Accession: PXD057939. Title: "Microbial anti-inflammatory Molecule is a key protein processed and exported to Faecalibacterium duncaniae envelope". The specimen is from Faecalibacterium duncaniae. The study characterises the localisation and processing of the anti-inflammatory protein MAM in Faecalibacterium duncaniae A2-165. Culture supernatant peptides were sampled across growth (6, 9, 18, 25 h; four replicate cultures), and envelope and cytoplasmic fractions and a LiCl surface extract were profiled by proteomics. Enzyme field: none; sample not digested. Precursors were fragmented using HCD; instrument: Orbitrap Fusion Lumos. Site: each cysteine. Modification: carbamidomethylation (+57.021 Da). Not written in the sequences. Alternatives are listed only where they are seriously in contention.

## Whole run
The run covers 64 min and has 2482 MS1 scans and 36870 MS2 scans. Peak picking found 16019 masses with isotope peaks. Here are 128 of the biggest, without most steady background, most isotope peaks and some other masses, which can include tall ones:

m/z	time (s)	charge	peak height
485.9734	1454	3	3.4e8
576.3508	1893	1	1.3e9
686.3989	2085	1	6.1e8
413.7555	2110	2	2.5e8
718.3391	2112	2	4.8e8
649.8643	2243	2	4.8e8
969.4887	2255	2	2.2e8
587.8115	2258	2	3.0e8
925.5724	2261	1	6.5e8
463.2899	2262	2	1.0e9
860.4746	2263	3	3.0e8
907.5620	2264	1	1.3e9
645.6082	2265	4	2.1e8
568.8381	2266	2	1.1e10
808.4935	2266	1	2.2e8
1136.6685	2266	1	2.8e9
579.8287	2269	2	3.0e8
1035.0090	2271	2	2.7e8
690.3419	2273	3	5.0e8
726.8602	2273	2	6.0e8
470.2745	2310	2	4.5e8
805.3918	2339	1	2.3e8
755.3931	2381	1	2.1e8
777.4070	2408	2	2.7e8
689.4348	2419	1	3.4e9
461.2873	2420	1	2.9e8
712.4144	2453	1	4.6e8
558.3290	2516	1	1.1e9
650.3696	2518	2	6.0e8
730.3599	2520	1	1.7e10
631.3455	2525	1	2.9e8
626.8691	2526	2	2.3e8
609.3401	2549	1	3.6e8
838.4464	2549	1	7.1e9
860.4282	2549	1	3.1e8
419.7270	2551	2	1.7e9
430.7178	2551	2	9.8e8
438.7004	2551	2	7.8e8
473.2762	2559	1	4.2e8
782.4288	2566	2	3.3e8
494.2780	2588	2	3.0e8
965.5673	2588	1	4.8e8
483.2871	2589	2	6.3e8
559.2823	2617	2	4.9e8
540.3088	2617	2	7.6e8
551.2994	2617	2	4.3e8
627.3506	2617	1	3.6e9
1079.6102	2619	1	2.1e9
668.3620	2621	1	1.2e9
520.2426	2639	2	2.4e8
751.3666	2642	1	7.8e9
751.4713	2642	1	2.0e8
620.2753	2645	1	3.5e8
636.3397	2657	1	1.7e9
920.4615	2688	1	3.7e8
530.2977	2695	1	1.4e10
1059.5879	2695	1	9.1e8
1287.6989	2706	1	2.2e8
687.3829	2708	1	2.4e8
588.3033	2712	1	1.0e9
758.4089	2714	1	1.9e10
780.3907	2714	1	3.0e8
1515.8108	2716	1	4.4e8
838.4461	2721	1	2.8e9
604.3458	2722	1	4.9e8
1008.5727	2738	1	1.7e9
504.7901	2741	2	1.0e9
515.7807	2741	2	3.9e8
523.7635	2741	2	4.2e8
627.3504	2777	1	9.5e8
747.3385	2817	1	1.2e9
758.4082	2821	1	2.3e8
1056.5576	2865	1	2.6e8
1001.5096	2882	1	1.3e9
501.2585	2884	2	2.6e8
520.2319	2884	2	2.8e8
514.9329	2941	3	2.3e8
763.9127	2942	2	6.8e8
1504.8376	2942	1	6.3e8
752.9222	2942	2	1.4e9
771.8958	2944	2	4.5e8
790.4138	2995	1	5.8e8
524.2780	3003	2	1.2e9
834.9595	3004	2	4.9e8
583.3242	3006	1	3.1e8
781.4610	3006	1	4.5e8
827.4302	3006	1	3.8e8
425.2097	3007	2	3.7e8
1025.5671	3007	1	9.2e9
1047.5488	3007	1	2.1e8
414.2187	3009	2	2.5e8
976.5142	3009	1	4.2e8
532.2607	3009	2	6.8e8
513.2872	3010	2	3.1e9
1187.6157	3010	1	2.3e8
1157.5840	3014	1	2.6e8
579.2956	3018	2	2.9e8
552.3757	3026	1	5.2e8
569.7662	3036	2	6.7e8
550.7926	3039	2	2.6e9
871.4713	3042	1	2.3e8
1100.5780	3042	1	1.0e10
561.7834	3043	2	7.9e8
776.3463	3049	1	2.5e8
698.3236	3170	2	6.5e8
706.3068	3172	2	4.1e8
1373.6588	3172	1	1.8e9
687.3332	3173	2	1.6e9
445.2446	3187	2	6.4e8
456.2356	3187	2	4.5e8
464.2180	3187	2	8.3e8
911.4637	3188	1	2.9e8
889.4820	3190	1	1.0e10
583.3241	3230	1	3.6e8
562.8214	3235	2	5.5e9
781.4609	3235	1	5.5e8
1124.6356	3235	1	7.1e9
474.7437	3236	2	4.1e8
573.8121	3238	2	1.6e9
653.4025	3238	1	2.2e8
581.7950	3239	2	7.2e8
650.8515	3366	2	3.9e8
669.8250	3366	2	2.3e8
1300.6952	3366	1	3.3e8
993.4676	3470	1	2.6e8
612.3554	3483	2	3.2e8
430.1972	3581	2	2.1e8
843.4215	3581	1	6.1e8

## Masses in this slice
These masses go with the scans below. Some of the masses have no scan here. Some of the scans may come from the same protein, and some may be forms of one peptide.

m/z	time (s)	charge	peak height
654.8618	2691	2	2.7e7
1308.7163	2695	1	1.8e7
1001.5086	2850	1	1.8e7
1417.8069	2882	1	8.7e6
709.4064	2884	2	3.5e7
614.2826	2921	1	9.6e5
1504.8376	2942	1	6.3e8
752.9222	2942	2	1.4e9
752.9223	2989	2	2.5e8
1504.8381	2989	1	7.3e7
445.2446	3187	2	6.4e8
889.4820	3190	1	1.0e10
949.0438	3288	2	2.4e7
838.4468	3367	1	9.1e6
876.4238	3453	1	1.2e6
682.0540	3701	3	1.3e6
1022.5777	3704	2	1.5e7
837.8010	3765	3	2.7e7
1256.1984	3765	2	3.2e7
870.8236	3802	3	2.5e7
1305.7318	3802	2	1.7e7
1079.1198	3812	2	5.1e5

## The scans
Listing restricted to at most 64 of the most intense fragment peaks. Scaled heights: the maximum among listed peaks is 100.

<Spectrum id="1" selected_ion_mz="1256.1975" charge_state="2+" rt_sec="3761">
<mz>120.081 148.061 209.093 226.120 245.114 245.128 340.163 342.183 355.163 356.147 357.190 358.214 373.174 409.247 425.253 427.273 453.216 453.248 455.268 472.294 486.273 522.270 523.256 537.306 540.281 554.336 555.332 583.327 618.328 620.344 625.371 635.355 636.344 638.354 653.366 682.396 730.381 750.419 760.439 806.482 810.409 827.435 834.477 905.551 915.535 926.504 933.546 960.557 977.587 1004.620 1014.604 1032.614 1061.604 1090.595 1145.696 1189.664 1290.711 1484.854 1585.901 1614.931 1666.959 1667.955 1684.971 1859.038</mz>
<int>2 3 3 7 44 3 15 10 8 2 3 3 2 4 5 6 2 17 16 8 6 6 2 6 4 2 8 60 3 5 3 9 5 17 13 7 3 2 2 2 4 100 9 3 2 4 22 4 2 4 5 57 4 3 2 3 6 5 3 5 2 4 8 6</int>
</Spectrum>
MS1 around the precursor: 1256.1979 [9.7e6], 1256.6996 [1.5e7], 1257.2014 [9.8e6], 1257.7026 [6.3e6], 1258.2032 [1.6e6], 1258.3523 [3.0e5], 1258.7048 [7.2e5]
Fragment ions: [(148.061, "y1+"), (245.114, "y2+"), (373.174, "y3+"), (730.381, "y6+"), (827.435, "y7+"), (926.504, "y8+"), (1859.038, "y17+"), (540.281, "b5+"), (653.366, "b6+"), (750.419, "b7+"), (960.557, "b9+"), (1061.604, "b10+"), (1189.664, "b11+"), (1290.711, "b12+"), (1585.901, "b15+"), (1684.971, "b16+"), (355.163, "y3-H2O+"), (356.147, "y3-NH3+"), (810.409, "y7-NH3+"), (522.270, "b5-H2O+"), (523.256, "b5-NH3+"), (635.355, "b6-H2O+"), (636.344, "b6-NH3+"), (1666.959, "b16-H2O+"), (1667.955, "b16-NH3+"), (625.371, "a6+"), (226.120, "int PQ"), (245.128, "int PF"), (340.163, "int PQN"), (342.183, "int PPF"), (358.214, "int PFL"), (409.247, "int PPLT"), (453.248, "int LPQN"), (455.268, "int PPFL"), (486.273, "int PFLQ"), (537.306, "int PPLTQ"), (583.327, "int PPFLQ"), (638.354, "int PPLTQT"), (120.081, "F immonium")]
Peptide candidates:
1. SLPQNIPPLTQTPVVVPPFLQPE (high, 99%)

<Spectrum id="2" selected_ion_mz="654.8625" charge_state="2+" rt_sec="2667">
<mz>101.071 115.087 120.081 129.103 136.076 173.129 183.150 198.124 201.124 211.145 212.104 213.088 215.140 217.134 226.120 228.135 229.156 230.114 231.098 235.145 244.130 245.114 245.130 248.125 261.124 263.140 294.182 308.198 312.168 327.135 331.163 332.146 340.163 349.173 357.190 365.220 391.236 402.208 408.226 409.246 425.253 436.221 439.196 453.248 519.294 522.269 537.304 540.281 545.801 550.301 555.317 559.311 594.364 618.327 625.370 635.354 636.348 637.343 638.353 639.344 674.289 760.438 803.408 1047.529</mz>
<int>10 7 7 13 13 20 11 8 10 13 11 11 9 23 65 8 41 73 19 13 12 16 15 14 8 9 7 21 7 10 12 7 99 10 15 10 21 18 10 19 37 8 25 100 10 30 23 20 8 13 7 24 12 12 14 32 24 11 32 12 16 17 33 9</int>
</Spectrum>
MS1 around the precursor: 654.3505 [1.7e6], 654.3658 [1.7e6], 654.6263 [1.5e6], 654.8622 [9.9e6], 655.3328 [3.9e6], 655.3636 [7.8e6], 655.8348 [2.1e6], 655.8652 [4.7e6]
Fragment ions: [(248.125, "y2+"), (349.173, "y3+"), (559.311, "y5+"), (201.124, "b2+"), (540.281, "b5+"), (230.114, "y2-H2O+"), (231.098, "y2-NH3+"), (331.163, "y3-H2O+"), (332.146, "y3-NH3+"), (638.353, "y6-H2O+"), (639.344, "y6-NH3+"), (408.226, "b4-H2O+"), (522.269, "b5-H2O+"), (635.354, "b6-H2O+"), (173.129, "a2+"), (308.198, "int IPP"), (340.163, "int PQN"), (409.246, "int PPLT"), (453.248, "int LPQN"), (537.304, "int PPLTQ"), (550.301, "int PQNIP"), (101.071, "Q immonium")]
Peptide candidates:
1. SLPQNIPPLTQT (fairly high, 90%)

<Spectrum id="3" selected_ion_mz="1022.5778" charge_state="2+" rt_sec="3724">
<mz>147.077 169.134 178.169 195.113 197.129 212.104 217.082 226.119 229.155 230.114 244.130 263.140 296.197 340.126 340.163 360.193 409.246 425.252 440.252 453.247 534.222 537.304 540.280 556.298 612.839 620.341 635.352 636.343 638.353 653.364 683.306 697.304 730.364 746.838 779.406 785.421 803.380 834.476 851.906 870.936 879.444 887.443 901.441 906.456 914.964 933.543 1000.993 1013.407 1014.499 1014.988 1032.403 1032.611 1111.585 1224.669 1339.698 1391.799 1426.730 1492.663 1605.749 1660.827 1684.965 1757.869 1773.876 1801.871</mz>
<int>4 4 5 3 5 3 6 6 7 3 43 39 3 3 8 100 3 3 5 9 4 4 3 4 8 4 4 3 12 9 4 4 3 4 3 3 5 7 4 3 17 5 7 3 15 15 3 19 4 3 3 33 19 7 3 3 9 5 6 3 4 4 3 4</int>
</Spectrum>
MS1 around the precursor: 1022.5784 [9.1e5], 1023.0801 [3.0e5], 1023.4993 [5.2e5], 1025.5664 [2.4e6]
Against scan 1, this peptide measures about 467.24 Da lighter. Shared peaks include scan 1's b5+, b6+ and b16+. Shifted by that mass: that scan's y6+ to 263.140 (y2+ here), y7+ to 360.193 (y3+ here), y17+ to 1391.799 (y13+ here).
Fragment ions: [(263.140, "y2+"), (360.193, "y3+"), (1391.799, "y13+"), (540.280, "b5+"), (653.364, "b6+"), (1684.965, "b16+"), (635.352, "b6-H2O+"), (636.343, "b6-NH3+"), (296.197, "int PVV"), (340.163, "int PQN"), (409.246, "int PPLT"), (440.252, "int PLTQ"), (453.247, "int LPQN"), (537.304, "int PPLTQ"), (638.353, "int PPLTQT")]
Peptide candidates:
1. SLPQNIPPLTQTPVVVPPF (low, 60%)

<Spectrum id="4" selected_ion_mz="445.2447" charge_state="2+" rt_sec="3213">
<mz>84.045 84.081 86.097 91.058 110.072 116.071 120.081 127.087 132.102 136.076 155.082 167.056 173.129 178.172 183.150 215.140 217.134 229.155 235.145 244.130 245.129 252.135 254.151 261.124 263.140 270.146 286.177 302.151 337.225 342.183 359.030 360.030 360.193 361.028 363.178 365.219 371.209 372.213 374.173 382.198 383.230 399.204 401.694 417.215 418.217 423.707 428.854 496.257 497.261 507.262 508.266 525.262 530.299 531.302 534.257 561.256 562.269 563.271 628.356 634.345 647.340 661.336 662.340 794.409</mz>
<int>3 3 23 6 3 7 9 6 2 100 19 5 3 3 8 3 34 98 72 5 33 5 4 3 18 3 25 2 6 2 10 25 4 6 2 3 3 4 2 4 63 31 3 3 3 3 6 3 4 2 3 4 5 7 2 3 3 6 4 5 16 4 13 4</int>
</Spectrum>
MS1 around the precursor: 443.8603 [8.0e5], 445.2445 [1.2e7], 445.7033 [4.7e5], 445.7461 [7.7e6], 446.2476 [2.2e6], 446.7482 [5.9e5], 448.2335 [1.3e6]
Fragment ions: [(132.102, "y1+"), (229.155, "y2+"), (286.177, "y3+"), (383.230, "y4+"), (530.299, "y5+"), (263.140, "b2+"), (360.193, "b3+"), (507.262, "b4+"), (661.336, "b6+"), (365.219, "y4-H2O+"), (245.129, "b2-H2O+"), (342.183, "b3-H2O+"), (235.145, "a2+"), (127.087, "int PG-CO"), (155.082, "int PG"), (252.135, "int PGP"), (261.124, "int YP"), (302.151, "int FPG"), (399.204, "int PFPG"), (496.257, "int PFPGP"), (86.097, "L/I immonium"), (120.081, "F immonium"), (136.076, "Y immonium")]
Peptide candidates:
1. VYPFPGPI (high, 99%)

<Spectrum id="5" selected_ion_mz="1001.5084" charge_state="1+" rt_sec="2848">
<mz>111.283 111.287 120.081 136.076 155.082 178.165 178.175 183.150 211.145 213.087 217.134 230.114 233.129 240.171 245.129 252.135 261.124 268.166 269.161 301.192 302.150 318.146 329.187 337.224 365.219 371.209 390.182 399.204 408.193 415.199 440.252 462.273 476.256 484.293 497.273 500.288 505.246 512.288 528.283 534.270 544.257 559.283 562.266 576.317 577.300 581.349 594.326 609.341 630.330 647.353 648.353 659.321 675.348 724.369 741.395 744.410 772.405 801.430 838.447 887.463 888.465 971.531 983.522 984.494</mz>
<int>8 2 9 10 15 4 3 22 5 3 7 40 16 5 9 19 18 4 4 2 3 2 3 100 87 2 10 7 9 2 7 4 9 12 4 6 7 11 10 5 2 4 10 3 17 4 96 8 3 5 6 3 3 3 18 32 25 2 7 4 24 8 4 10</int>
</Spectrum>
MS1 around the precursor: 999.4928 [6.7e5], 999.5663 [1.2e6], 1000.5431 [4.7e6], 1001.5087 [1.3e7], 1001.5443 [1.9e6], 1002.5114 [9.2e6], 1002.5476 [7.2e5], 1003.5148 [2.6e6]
Fragment ions: [(230.114, "y2+"), (440.252, "y4+"), (497.273, "y5+"), (594.326, "y6+"), (741.395, "y7+"), (838.447, "y8+"), (261.124, "b2+"), (408.193, "b3+"), (505.246, "b4+"), (562.266, "b5+"), (659.321, "b6+"), (772.405, "b7+"), (577.300, "y6-NH3+"), (724.369, "y7-NH3+"), (544.257, "b5-H2O+"), (233.129, "a2+"), (534.270, "a5+"), (744.410, "a7+"), (984.494, "prec-NH3+"), (252.135, "int PGP"), (268.166, "int GPI"), (302.150, "int FPG"), (365.219, "int PGPI"), (399.204, "int PFPG"), (462.273, "int PGPIP"), (609.341, "int PFPGPI"), (120.081, "F immonium"), (136.076, "Y immonium")]
Peptide candidates:
1. YPFPGPIPN (high, 99%)

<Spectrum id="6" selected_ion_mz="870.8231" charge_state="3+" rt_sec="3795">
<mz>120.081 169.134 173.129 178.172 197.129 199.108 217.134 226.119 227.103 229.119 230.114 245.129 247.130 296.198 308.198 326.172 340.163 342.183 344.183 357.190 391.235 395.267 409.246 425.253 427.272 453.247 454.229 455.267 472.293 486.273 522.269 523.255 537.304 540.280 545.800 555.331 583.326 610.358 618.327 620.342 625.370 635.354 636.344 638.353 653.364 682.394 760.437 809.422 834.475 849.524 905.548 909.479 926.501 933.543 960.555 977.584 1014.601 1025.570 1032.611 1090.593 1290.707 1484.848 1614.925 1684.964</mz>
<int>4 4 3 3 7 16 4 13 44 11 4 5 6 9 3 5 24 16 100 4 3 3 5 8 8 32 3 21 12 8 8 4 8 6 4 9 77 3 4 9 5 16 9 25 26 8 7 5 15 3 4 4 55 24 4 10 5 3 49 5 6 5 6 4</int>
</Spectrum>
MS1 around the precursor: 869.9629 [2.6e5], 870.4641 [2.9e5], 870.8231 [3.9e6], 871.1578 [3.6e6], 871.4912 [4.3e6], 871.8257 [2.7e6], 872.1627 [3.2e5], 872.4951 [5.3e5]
Compared with scan 1, the neutral mass is about 99.07 Da heavier. Shared peaks include that scan's b5+, b6+, b9+, b12+ and b16+. Shifted by that mass: that scan's y1+ to 247.130 (y2+ here), y2+ to 344.183 (y3+ here), y7+ to 926.501 (y8+ here), y8+ to 1025.570 (y9+ here).
Fragment ions: [(247.130, "y2+"), (344.183, "y3+"), (926.501, "y8+"), (1025.570, "y9+"), (540.280, "b5+"), (653.364, "b6+"), (960.555, "b9+"), (1290.707, "b12+"), (1684.964, "b16+"), (229.119, "y2-H2O+"), (326.172, "y3-H2O+"), (454.229, "y4-H2O+"), (909.479, "y8-NH3+"), (522.269, "b5-H2O+"), (523.255, "b5-NH3+"), (635.354, "b6-H2O+"), (173.129, "a2+"), (625.370, "a6+"), (296.198, "int PVV"), (308.198, "int IPP"), (340.163, "int PQN"), (342.183, "int PPF"), (395.267, "int PVVV"), (409.246, "int PPLT"), (453.247, "int LPQN"), (455.267, "int PPFL"), (486.273, "int PFLQ"), (537.304, "int PPLTQ"), (583.326, "int PPFLQ"), (638.353, "int PPLTQT"), (120.081, "F immonium")]
Peptide candidates:
1. SLPQNIPPLTQTPVVVPPFLQPEV (fairly high, 90%)

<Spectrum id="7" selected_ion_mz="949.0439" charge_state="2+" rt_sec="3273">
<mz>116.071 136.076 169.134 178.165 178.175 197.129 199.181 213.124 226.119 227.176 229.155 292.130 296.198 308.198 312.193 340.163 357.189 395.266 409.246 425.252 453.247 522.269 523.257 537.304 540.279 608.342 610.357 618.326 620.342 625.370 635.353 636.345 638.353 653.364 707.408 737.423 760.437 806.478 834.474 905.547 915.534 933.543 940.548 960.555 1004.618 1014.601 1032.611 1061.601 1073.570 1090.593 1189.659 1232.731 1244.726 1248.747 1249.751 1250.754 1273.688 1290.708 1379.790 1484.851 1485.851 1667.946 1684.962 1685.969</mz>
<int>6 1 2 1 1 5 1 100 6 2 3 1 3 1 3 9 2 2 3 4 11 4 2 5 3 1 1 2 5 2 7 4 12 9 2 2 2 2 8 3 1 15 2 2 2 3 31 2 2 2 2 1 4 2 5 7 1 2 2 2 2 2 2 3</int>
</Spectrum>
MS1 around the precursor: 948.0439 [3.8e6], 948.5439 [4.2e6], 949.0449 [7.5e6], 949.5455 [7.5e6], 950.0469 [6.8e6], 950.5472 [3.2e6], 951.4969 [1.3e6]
Compared with scan 1, this peptide measures about 614.31 Da lighter. Recurring here: scan 1's b5+, b6+, b9+, b10+, b11+, b12+ and b16+. Shifted by that mass: that scan's y6+ to 116.071 (y1+ here), y7+ to 213.124 (y2+ here), y8+ to 312.193 (y3+ here), y17+ to 1244.726 (y12+ here).
Fragment ions: [(116.071, "y1+"), (213.124, "y2+"), (312.193, "y3+"), (1244.726, "y12+"), (540.279, "b5+"), (653.364, "b6+"), (960.555, "b9+"), (1061.601, "b10+"), (1189.659, "b11+"), (1290.708, "b12+"), (1684.962, "b16+"), (1032.611, "y10-H2O+"), (522.269, "b5-H2O+"), (523.257, "b5-NH3+"), (635.353, "b6-H2O+"), (1273.688, "b12-NH3+"), (1667.946, "b16-NH3+"), (625.370, "a6+"), (169.134, "int PV-CO"), (197.129, "int PV"), (226.119, "int PQ"), (296.198, "int PVV"), (308.198, "int IPP"), (340.163, "int PQN"), (395.266, "int PVVV"), (409.246, "int PPLT"), (453.247, "int LPQN"), (537.304, "int PPLTQ"), (638.353, "int PPLTQT"), (1685.969, "b16+ isotope")]
Peptide candidates:
1. SLPQNIPPLTQTPVVVPP (high, 99%)

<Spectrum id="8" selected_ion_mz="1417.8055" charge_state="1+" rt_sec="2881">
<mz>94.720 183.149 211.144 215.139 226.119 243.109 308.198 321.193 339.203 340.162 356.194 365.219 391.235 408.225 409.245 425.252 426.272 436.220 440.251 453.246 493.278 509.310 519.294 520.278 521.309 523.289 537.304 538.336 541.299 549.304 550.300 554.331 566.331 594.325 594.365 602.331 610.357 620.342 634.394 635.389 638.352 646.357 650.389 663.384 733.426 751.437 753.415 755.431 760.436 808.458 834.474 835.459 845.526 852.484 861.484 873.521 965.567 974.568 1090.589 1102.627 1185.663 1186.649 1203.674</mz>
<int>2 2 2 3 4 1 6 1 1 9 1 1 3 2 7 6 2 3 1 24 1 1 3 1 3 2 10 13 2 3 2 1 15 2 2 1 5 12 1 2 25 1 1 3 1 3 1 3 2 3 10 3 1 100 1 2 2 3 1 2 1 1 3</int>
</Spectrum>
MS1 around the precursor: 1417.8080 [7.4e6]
Fragment ions: [(215.139, "y2+"), (755.431, "y7+"), (852.484, "y8+"), (965.567, "y9+"), (211.144, "b2+"), (339.203, "b3+"), (453.246, "b4+"), (566.331, "b5+"), (663.384, "b6+"), (760.436, "b7+"), (873.521, "b8+"), (974.568, "b9+"), (1102.627, "b10+"), (1203.674, "b11+"), (834.474, "y8-H2O+"), (835.459, "y8-NH3+"), (646.357, "b6-NH3+"), (1185.663, "b11-H2O+"), (1186.649, "b11-NH3+"), (183.149, "a2+"), (425.252, "a4+"), (538.336, "a5+"), (635.389, "a6+"), (845.526, "a8+"), (226.119, "int PQ"), (243.109, "int QN"), (308.198, "int IPP"), (340.162, "int PQN"), (356.194, "int QNI"), (409.245, "int PPLT"), (440.251, "int PLTQ"), (537.304, "int PPLTQ"), (541.299, "int PLTQT"), (550.300, "int PQNIP"), (638.352, "int PPLTQT")]
Peptide candidates:
1. LPQNIPPLTQTPV (high, 99%)

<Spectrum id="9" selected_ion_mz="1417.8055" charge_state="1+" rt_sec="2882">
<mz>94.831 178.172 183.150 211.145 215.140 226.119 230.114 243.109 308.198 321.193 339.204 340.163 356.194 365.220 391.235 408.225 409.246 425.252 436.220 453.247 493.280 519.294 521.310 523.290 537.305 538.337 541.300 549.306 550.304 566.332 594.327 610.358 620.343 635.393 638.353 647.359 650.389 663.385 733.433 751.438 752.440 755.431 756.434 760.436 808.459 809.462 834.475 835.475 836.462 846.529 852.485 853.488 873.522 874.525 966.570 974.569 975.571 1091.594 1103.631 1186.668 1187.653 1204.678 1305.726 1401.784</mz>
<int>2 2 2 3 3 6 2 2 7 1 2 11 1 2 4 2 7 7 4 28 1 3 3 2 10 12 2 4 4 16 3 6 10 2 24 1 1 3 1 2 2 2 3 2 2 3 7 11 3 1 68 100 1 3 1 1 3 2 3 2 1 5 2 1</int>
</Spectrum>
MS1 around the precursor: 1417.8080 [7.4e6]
Same precursor as scan 8 and at about the same time. Recurring here: scan 8's b5+, b6+, b7+, b8+, b9+, y2+, y7+ and y8+.
Fragment ions: [(215.140, "y2+"), (755.431, "y7+"), (852.485, "y8+"), (211.145, "b2+"), (339.204, "b3+"), (453.247, "b4+"), (566.332, "b5+"), (663.385, "b6+"), (760.436, "b7+"), (873.522, "b8+"), (974.569, "b9+"), (834.475, "y8-H2O+"), (183.150, "a2+"), (425.252, "a4+"), (538.337, "a5+"), (635.393, "a6+"), (308.198, "int IPP"), (340.163, "int PQN"), (356.194, "int QNI"), (409.246, "int PPLT"), (537.305, "int PPLTQ"), (541.300, "int PLTQT"), (550.304, "int PQNIP"), (638.353, "int PPLTQT")]
Peptide candidates:
1. LPQNIPPLTQTPV (high, 99%)

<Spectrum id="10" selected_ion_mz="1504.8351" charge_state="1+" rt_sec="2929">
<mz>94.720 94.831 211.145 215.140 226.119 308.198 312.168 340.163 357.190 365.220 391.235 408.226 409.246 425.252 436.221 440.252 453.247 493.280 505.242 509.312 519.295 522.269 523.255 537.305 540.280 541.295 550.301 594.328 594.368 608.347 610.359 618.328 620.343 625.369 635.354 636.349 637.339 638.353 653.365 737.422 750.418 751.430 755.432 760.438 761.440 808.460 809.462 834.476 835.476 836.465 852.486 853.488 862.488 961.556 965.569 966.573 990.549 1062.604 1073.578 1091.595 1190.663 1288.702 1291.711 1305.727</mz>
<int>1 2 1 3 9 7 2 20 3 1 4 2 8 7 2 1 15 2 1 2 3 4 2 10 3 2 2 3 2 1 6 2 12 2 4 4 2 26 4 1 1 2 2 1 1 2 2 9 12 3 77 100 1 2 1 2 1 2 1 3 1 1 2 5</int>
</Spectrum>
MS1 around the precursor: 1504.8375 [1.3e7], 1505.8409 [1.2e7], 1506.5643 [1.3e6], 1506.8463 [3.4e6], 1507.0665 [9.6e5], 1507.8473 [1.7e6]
Against scan 8, the neutral mass is about 87.03 Da heavier. Recurring here: scan 8's y2+, y7+, y8+ and y9+. Shifted by that mass: scan 8's b4+ to 540.280 (b5+ here), b5+ to 653.365 (b6+ here), b6+ to 750.418 (b7+ here).
Fragment ions: [(215.140, "y2+"), (755.432, "y7+"), (852.486, "y8+"), (965.569, "y9+"), (540.280, "b5+"), (653.365, "b6+"), (750.418, "b7+"), (737.422, "y7-H2O+"), (834.476, "y8-H2O+"), (625.369, "a6+"), (308.198, "int IPP"), (340.163, "int PQN"), (409.246, "int PPLT"), (440.252, "int PLTQ"), (453.247, "int LPQN"), (537.305, "int PPLTQ"), (550.301, "int PQNIP"), (638.353, "int PPLTQT")]
Peptide candidates:
1. SLPQNIPPLTQTPV (fairly high, 90%)

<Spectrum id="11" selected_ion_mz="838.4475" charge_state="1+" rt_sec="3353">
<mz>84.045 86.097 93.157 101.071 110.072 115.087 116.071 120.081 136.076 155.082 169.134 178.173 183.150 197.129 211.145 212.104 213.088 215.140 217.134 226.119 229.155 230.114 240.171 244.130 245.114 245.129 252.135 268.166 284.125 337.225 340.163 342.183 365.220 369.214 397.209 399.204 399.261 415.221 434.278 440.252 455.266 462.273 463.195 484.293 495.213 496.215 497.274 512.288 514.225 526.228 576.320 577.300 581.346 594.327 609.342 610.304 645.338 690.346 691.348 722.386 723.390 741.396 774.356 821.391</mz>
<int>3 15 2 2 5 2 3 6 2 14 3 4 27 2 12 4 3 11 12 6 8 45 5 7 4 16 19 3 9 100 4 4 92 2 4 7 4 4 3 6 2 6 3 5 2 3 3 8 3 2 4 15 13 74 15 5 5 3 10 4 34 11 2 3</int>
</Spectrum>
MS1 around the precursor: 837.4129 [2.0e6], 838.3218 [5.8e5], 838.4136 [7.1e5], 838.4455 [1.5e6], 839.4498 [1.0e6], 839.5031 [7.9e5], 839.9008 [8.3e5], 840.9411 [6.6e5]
Relative to scan 5, the neutral mass is about 163.06 Da lighter. Recurring here: scan 5's y2+, y4+, y5+, y6+ and y7+. Moved by the same mass: that scan's b3+ to 245.129 (b2+ here), b4+ to 342.183 (b3+ here), b5+ to 399.204 (b4+ here), b7+ to 609.342 (b6+ here).
Fragment ions: [(230.114, "y2+"), (440.252, "y4+"), (497.274, "y5+"), (594.327, "y6+"), (741.396, "y7+"), (245.129, "b2+"), (342.183, "b3+"), (399.204, "b4+"), (609.342, "b6+"), (212.104, "y2-H2O+"), (577.300, "y6-NH3+"), (217.134, "a2+"), (581.346, "a6+"), (252.135, "int PGP"), (268.166, "int GPI"), (365.220, "int PGPI"), (462.273, "int PGPIP"), (86.097, "L/I immonium"), (120.081, "F immonium")]
Peptide candidates:
1. PFPGPIPN (high, 99%)

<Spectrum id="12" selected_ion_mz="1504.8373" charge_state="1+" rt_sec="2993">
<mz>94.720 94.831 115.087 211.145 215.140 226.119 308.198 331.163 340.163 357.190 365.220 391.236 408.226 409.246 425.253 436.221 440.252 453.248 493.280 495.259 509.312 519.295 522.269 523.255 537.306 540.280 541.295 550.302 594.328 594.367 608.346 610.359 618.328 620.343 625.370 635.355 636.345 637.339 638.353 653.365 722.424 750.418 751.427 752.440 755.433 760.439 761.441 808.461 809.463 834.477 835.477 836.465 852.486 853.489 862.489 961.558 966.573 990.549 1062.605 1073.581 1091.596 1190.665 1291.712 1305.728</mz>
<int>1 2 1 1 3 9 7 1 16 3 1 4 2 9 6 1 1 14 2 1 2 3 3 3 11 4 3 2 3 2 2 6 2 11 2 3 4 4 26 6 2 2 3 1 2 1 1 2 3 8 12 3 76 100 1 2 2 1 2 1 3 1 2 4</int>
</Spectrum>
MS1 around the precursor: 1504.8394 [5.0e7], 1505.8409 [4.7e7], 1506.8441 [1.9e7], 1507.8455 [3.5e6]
Same precursor as scan 10. Recurring here: that scan's b5+, b6+, b7+, y2+, y7+ and y8+.
Fragment ions: [(215.140, "y2+"), (755.433, "y7+"), (852.486, "y8+"), (540.280, "b5+"), (653.365, "b6+"), (750.418, "b7+"), (834.477, "y8-H2O+"), (625.370, "a6+"), (722.424, "a7+"), (308.198, "int IPP"), (331.163, "int TQT"), (340.163, "int PQN"), (409.246, "int PPLT"), (440.252, "int PLTQ"), (453.248, "int LPQN"), (537.306, "int PPLTQ"), (550.302, "int PQNIP"), (638.353, "int PPLTQT")]
Peptide candidates:
1. SLPQNIPPLTQTPV (fairly high, 90%)

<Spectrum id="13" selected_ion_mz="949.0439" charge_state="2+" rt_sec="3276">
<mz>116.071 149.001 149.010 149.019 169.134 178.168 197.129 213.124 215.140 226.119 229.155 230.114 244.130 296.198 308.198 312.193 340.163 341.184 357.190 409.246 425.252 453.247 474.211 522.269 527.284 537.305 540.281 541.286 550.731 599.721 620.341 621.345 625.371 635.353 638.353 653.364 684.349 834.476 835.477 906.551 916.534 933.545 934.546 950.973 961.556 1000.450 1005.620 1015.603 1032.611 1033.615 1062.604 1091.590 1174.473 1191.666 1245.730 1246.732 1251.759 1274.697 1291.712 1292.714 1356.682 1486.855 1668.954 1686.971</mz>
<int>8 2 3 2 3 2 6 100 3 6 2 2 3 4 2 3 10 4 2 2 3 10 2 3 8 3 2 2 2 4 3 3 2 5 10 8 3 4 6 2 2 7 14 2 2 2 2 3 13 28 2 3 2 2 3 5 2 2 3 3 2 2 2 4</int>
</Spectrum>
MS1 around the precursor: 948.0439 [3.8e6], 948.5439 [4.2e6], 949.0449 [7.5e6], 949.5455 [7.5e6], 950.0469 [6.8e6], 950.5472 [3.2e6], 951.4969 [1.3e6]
The same precursor as scan 7 and at about the same time. The peaks in common include that scan's b5+, b6+, y1+, y2+ and y3+.
Fragment ions: [(116.071, "y1+"), (213.124, "y2+"), (312.193, "y3+"), (540.281, "b5+"), (653.364, "b6+"), (1032.611, "y10-H2O+"), (522.269, "b5-H2O+"), (635.353, "b6-H2O+"), (625.371, "a6+"), (296.198, "int PVV"), (308.198, "int IPP"), (340.163, "int PQN"), (409.246, "int PPLT"), (453.247, "int LPQN"), (537.305, "int PPLTQ"), (638.353, "int PPLTQT")]
Peptide candidates:
1. SLPQNIPPLTQTPVVVPP (fairly high, 90%)

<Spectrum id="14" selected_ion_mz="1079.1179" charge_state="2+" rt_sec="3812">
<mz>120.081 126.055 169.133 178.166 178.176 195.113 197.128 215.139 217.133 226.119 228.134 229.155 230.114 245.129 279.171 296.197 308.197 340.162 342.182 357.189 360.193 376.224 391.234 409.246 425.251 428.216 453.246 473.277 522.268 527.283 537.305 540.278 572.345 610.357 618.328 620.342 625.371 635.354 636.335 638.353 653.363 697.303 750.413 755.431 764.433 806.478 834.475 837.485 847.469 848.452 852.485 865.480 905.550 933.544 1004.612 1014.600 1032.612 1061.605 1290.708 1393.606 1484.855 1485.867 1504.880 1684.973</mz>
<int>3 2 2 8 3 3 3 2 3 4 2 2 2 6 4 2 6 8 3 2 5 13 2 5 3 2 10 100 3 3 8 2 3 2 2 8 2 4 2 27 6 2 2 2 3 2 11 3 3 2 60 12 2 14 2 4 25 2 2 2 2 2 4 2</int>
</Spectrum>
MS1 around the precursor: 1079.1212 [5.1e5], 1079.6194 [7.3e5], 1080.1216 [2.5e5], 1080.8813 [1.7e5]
Against scan 7, the neutral mass is about 260.15 Da heavier. The peaks in common include scan 7's b5+, b6+, b10+, b12+ and b16+. Moved by the same mass: scan 7's y1+ to 376.224 (y3+ here), y2+ to 473.277 (y4+ here), y3+ to 572.345 (y5+ here), y12+ to 1504.880 (y14+ here).
Fragment ions: [(279.171, "y2+"), (376.224, "y3+"), (473.277, "y4+"), (572.345, "y5+"), (1504.880, "y14+"), (540.278, "b5+"), (653.363, "b6+"), (750.413, "b7+"), (847.469, "b8+"), (1061.605, "b10+"), (1290.708, "b12+"), (1684.973, "b16+"), (522.268, "b5-H2O+"), (635.354, "b6-H2O+"), (636.335, "b6-NH3+"), (625.371, "a6+"), (296.197, "int PVV"), (308.197, "int IPP"), (340.162, "int PQN"), (342.182, "int PPF"), (409.246, "int PPLT"), (428.216, "int TQTP"), (453.246, "int LPQN"), (537.305, "int PPLTQ"), (638.353, "int PPLTQT"), (120.081, "F immonium")]
Peptide candidates:
1. SLPQNIPPLTQTPVVVPPFL (high, 99%)

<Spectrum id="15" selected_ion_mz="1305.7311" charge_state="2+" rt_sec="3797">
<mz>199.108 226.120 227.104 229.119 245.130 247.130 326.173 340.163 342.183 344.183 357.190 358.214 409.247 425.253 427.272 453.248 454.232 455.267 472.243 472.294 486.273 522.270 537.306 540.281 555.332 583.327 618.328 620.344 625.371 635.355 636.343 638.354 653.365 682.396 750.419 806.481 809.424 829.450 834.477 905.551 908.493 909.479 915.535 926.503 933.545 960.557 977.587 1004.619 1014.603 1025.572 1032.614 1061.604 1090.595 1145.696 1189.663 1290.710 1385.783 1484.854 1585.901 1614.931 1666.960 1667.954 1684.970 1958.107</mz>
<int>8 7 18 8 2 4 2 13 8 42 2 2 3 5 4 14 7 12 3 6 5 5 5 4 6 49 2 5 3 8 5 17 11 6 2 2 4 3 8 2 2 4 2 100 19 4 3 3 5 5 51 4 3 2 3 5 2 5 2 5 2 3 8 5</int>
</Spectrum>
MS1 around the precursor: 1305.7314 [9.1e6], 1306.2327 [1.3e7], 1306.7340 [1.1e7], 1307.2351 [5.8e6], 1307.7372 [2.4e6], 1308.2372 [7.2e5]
The same neutral mass as scan 6, in a different charge state and at about the same time. Recurring here: that scan's b6+, b9+, b12+, b16+, y2+, y3+, y8+ and y9+.
Fragment ions: [(247.130, "y2+"), (344.183, "y3+"), (472.243, "y4+"), (829.450, "y7+"), (926.503, "y8+"), (1025.572, "y9+"), (1958.107, "y18+"), (540.281, "b5+"), (653.365, "b6+"), (750.419, "b7+"), (960.557, "b9+"), (1061.604, "b10+"), (1189.663, "b11+"), (1290.710, "b12+"), (1585.901, "b15+"), (1684.970, "b16+"), (229.119, "y2-H2O+"), (326.173, "y3-H2O+"), (454.232, "y4-H2O+"), (908.493, "y8-H2O+"), (909.479, "y8-NH3+"), (522.270, "b5-H2O+"), (635.355, "b6-H2O+"), (636.343, "b6-NH3+"), (1666.960, "b16-H2O+"), (1667.954, "b16-NH3+"), (625.371, "a6+"), (199.108, "int TP"), (226.120, "int PQ"), (227.104, "int PE"), (245.130, "int PF"), (340.163, "int PQN"), (342.183, "int PPF"), (358.214, "int PFL"), (409.247, "int PPLT"), (453.248, "int LPQN"), (455.267, "int PPFL"), (486.273, "int PFLQ"), (537.306, "int PPLTQ"), (583.327, "int PPFLQ"), (638.354, "int PPLTQT")]
Peptide candidates:
1. SLPQNIPPLTQTPVVVPPFLQPEV (high, 99%)

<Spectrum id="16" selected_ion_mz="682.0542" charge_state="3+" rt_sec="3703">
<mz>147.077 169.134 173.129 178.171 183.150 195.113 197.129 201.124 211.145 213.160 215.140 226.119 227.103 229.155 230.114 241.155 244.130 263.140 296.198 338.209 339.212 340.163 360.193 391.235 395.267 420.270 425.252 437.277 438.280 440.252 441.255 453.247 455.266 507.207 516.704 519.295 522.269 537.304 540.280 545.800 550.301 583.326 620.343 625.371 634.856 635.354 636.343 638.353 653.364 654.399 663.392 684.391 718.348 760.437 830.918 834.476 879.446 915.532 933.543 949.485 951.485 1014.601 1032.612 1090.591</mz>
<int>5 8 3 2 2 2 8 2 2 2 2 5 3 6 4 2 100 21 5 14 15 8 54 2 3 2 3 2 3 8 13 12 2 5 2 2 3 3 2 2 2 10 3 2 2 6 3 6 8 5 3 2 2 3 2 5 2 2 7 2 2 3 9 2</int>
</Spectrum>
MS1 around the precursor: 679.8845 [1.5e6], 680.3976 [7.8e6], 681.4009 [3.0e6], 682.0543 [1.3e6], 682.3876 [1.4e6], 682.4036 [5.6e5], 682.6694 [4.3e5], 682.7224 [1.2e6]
Relative to scan 14, the neutral mass is about 113.08 Da lighter. Recurring here: scan 14's b5+ and b6+. Shifted by that mass: that scan's y3+ to 263.140 (y2+ here), y4+ to 360.193 (y3+ here).
Fragment ions: [(263.140, "y2+"), (360.193, "y3+"), (201.124, "b2+"), (540.280, "b5+"), (653.364, "b6+"), (441.255, "y4-H2O+"), (522.269, "b5-H2O+"), (635.354, "b6-H2O+"), (636.343, "b6-NH3+"), (173.129, "a2+"), (625.371, "a6+"), (296.198, "int PVV"), (340.163, "int PQN"), (395.267, "int PVVV"), (440.252, "int PLTQ"), (453.247, "int LPQN"), (537.304, "int PPLTQ"), (550.301, "int PQNIP"), (638.353, "int PPLTQT")]
Peptide candidates:
1. SLPQNIPPLTQTPVVVPPF (fairly high, 90%)

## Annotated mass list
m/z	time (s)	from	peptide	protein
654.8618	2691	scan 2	SLPQNIPPLTQT	CSN2 of Bos taurus, a contaminant
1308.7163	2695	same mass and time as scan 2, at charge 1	SLPQNIPPLTQT	CSN2 of Bos taurus, a contaminant
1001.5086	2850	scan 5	YPFPGPIPN	CSN2 of Bos taurus, a contaminant
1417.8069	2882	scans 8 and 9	LPQNIPPLTQTPV	CSN2 of Bos taurus, a contaminant
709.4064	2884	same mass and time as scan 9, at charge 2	LPQNIPPLTQTPV	CSN2 of Bos taurus, a contaminant
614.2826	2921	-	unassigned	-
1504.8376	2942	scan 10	SLPQNIPPLTQTPV	CSN2 of Bos taurus, a contaminant
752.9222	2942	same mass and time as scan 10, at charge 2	SLPQNIPPLTQTPV	CSN2 of Bos taurus, a contaminant
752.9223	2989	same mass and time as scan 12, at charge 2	SLPQNIPPLTQTPV	CSN2 of Bos taurus, a contaminant
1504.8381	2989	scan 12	SLPQNIPPLTQTPV	CSN2 of Bos taurus, a contaminant
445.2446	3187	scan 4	VYPFPGPI	CSN2 of Bos taurus, a contaminant
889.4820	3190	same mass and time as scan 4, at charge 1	VYPFPGPI	CSN2 of Bos taurus, a contaminant
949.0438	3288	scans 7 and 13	SLPQNIPPLTQTPVVVPP	CSN2 of Bos taurus, a contaminant
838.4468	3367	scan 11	PFPGPIPN	CSN2 of Bos taurus, a contaminant
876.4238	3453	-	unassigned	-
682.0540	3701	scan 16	SLPQNIPPLTQTPVVVPPF	CSN2 of Bos taurus, a contaminant
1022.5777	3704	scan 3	SLPQNIPPLTQTPVVVPPF (uncertain)	CSN2 of Bos taurus, a contaminant, if the peptide is right
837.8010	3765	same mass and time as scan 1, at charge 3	SLPQNIPPLTQTPVVVPPFLQPE	CSN2 of Bos taurus, a contaminant
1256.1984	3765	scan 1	SLPQNIPPLTQTPVVVPPFLQPE	CSN2 of Bos taurus, a contaminant
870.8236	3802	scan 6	SLPQNIPPLTQTPVVVPPFLQPEV	CSN2 of Bos taurus, a contaminant
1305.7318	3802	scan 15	SLPQNIPPLTQTPVVVPPFLQPEV	CSN2 of Bos taurus, a contaminant
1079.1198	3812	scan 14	SLPQNIPPLTQTPVVVPPFL	CSN2 of Bos taurus, a contaminant

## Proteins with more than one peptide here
- Scans 1, 2, 4, 5, 6, 7, 8, 9, 10, 11, 12, 13, 14, 15 and 16: 11 peptides of Beta-casein (CSN2, P02666, Bos taurus), a common contaminant. These scans cover residues 74-107 of its 224 residues. Scan 3 may belong here too.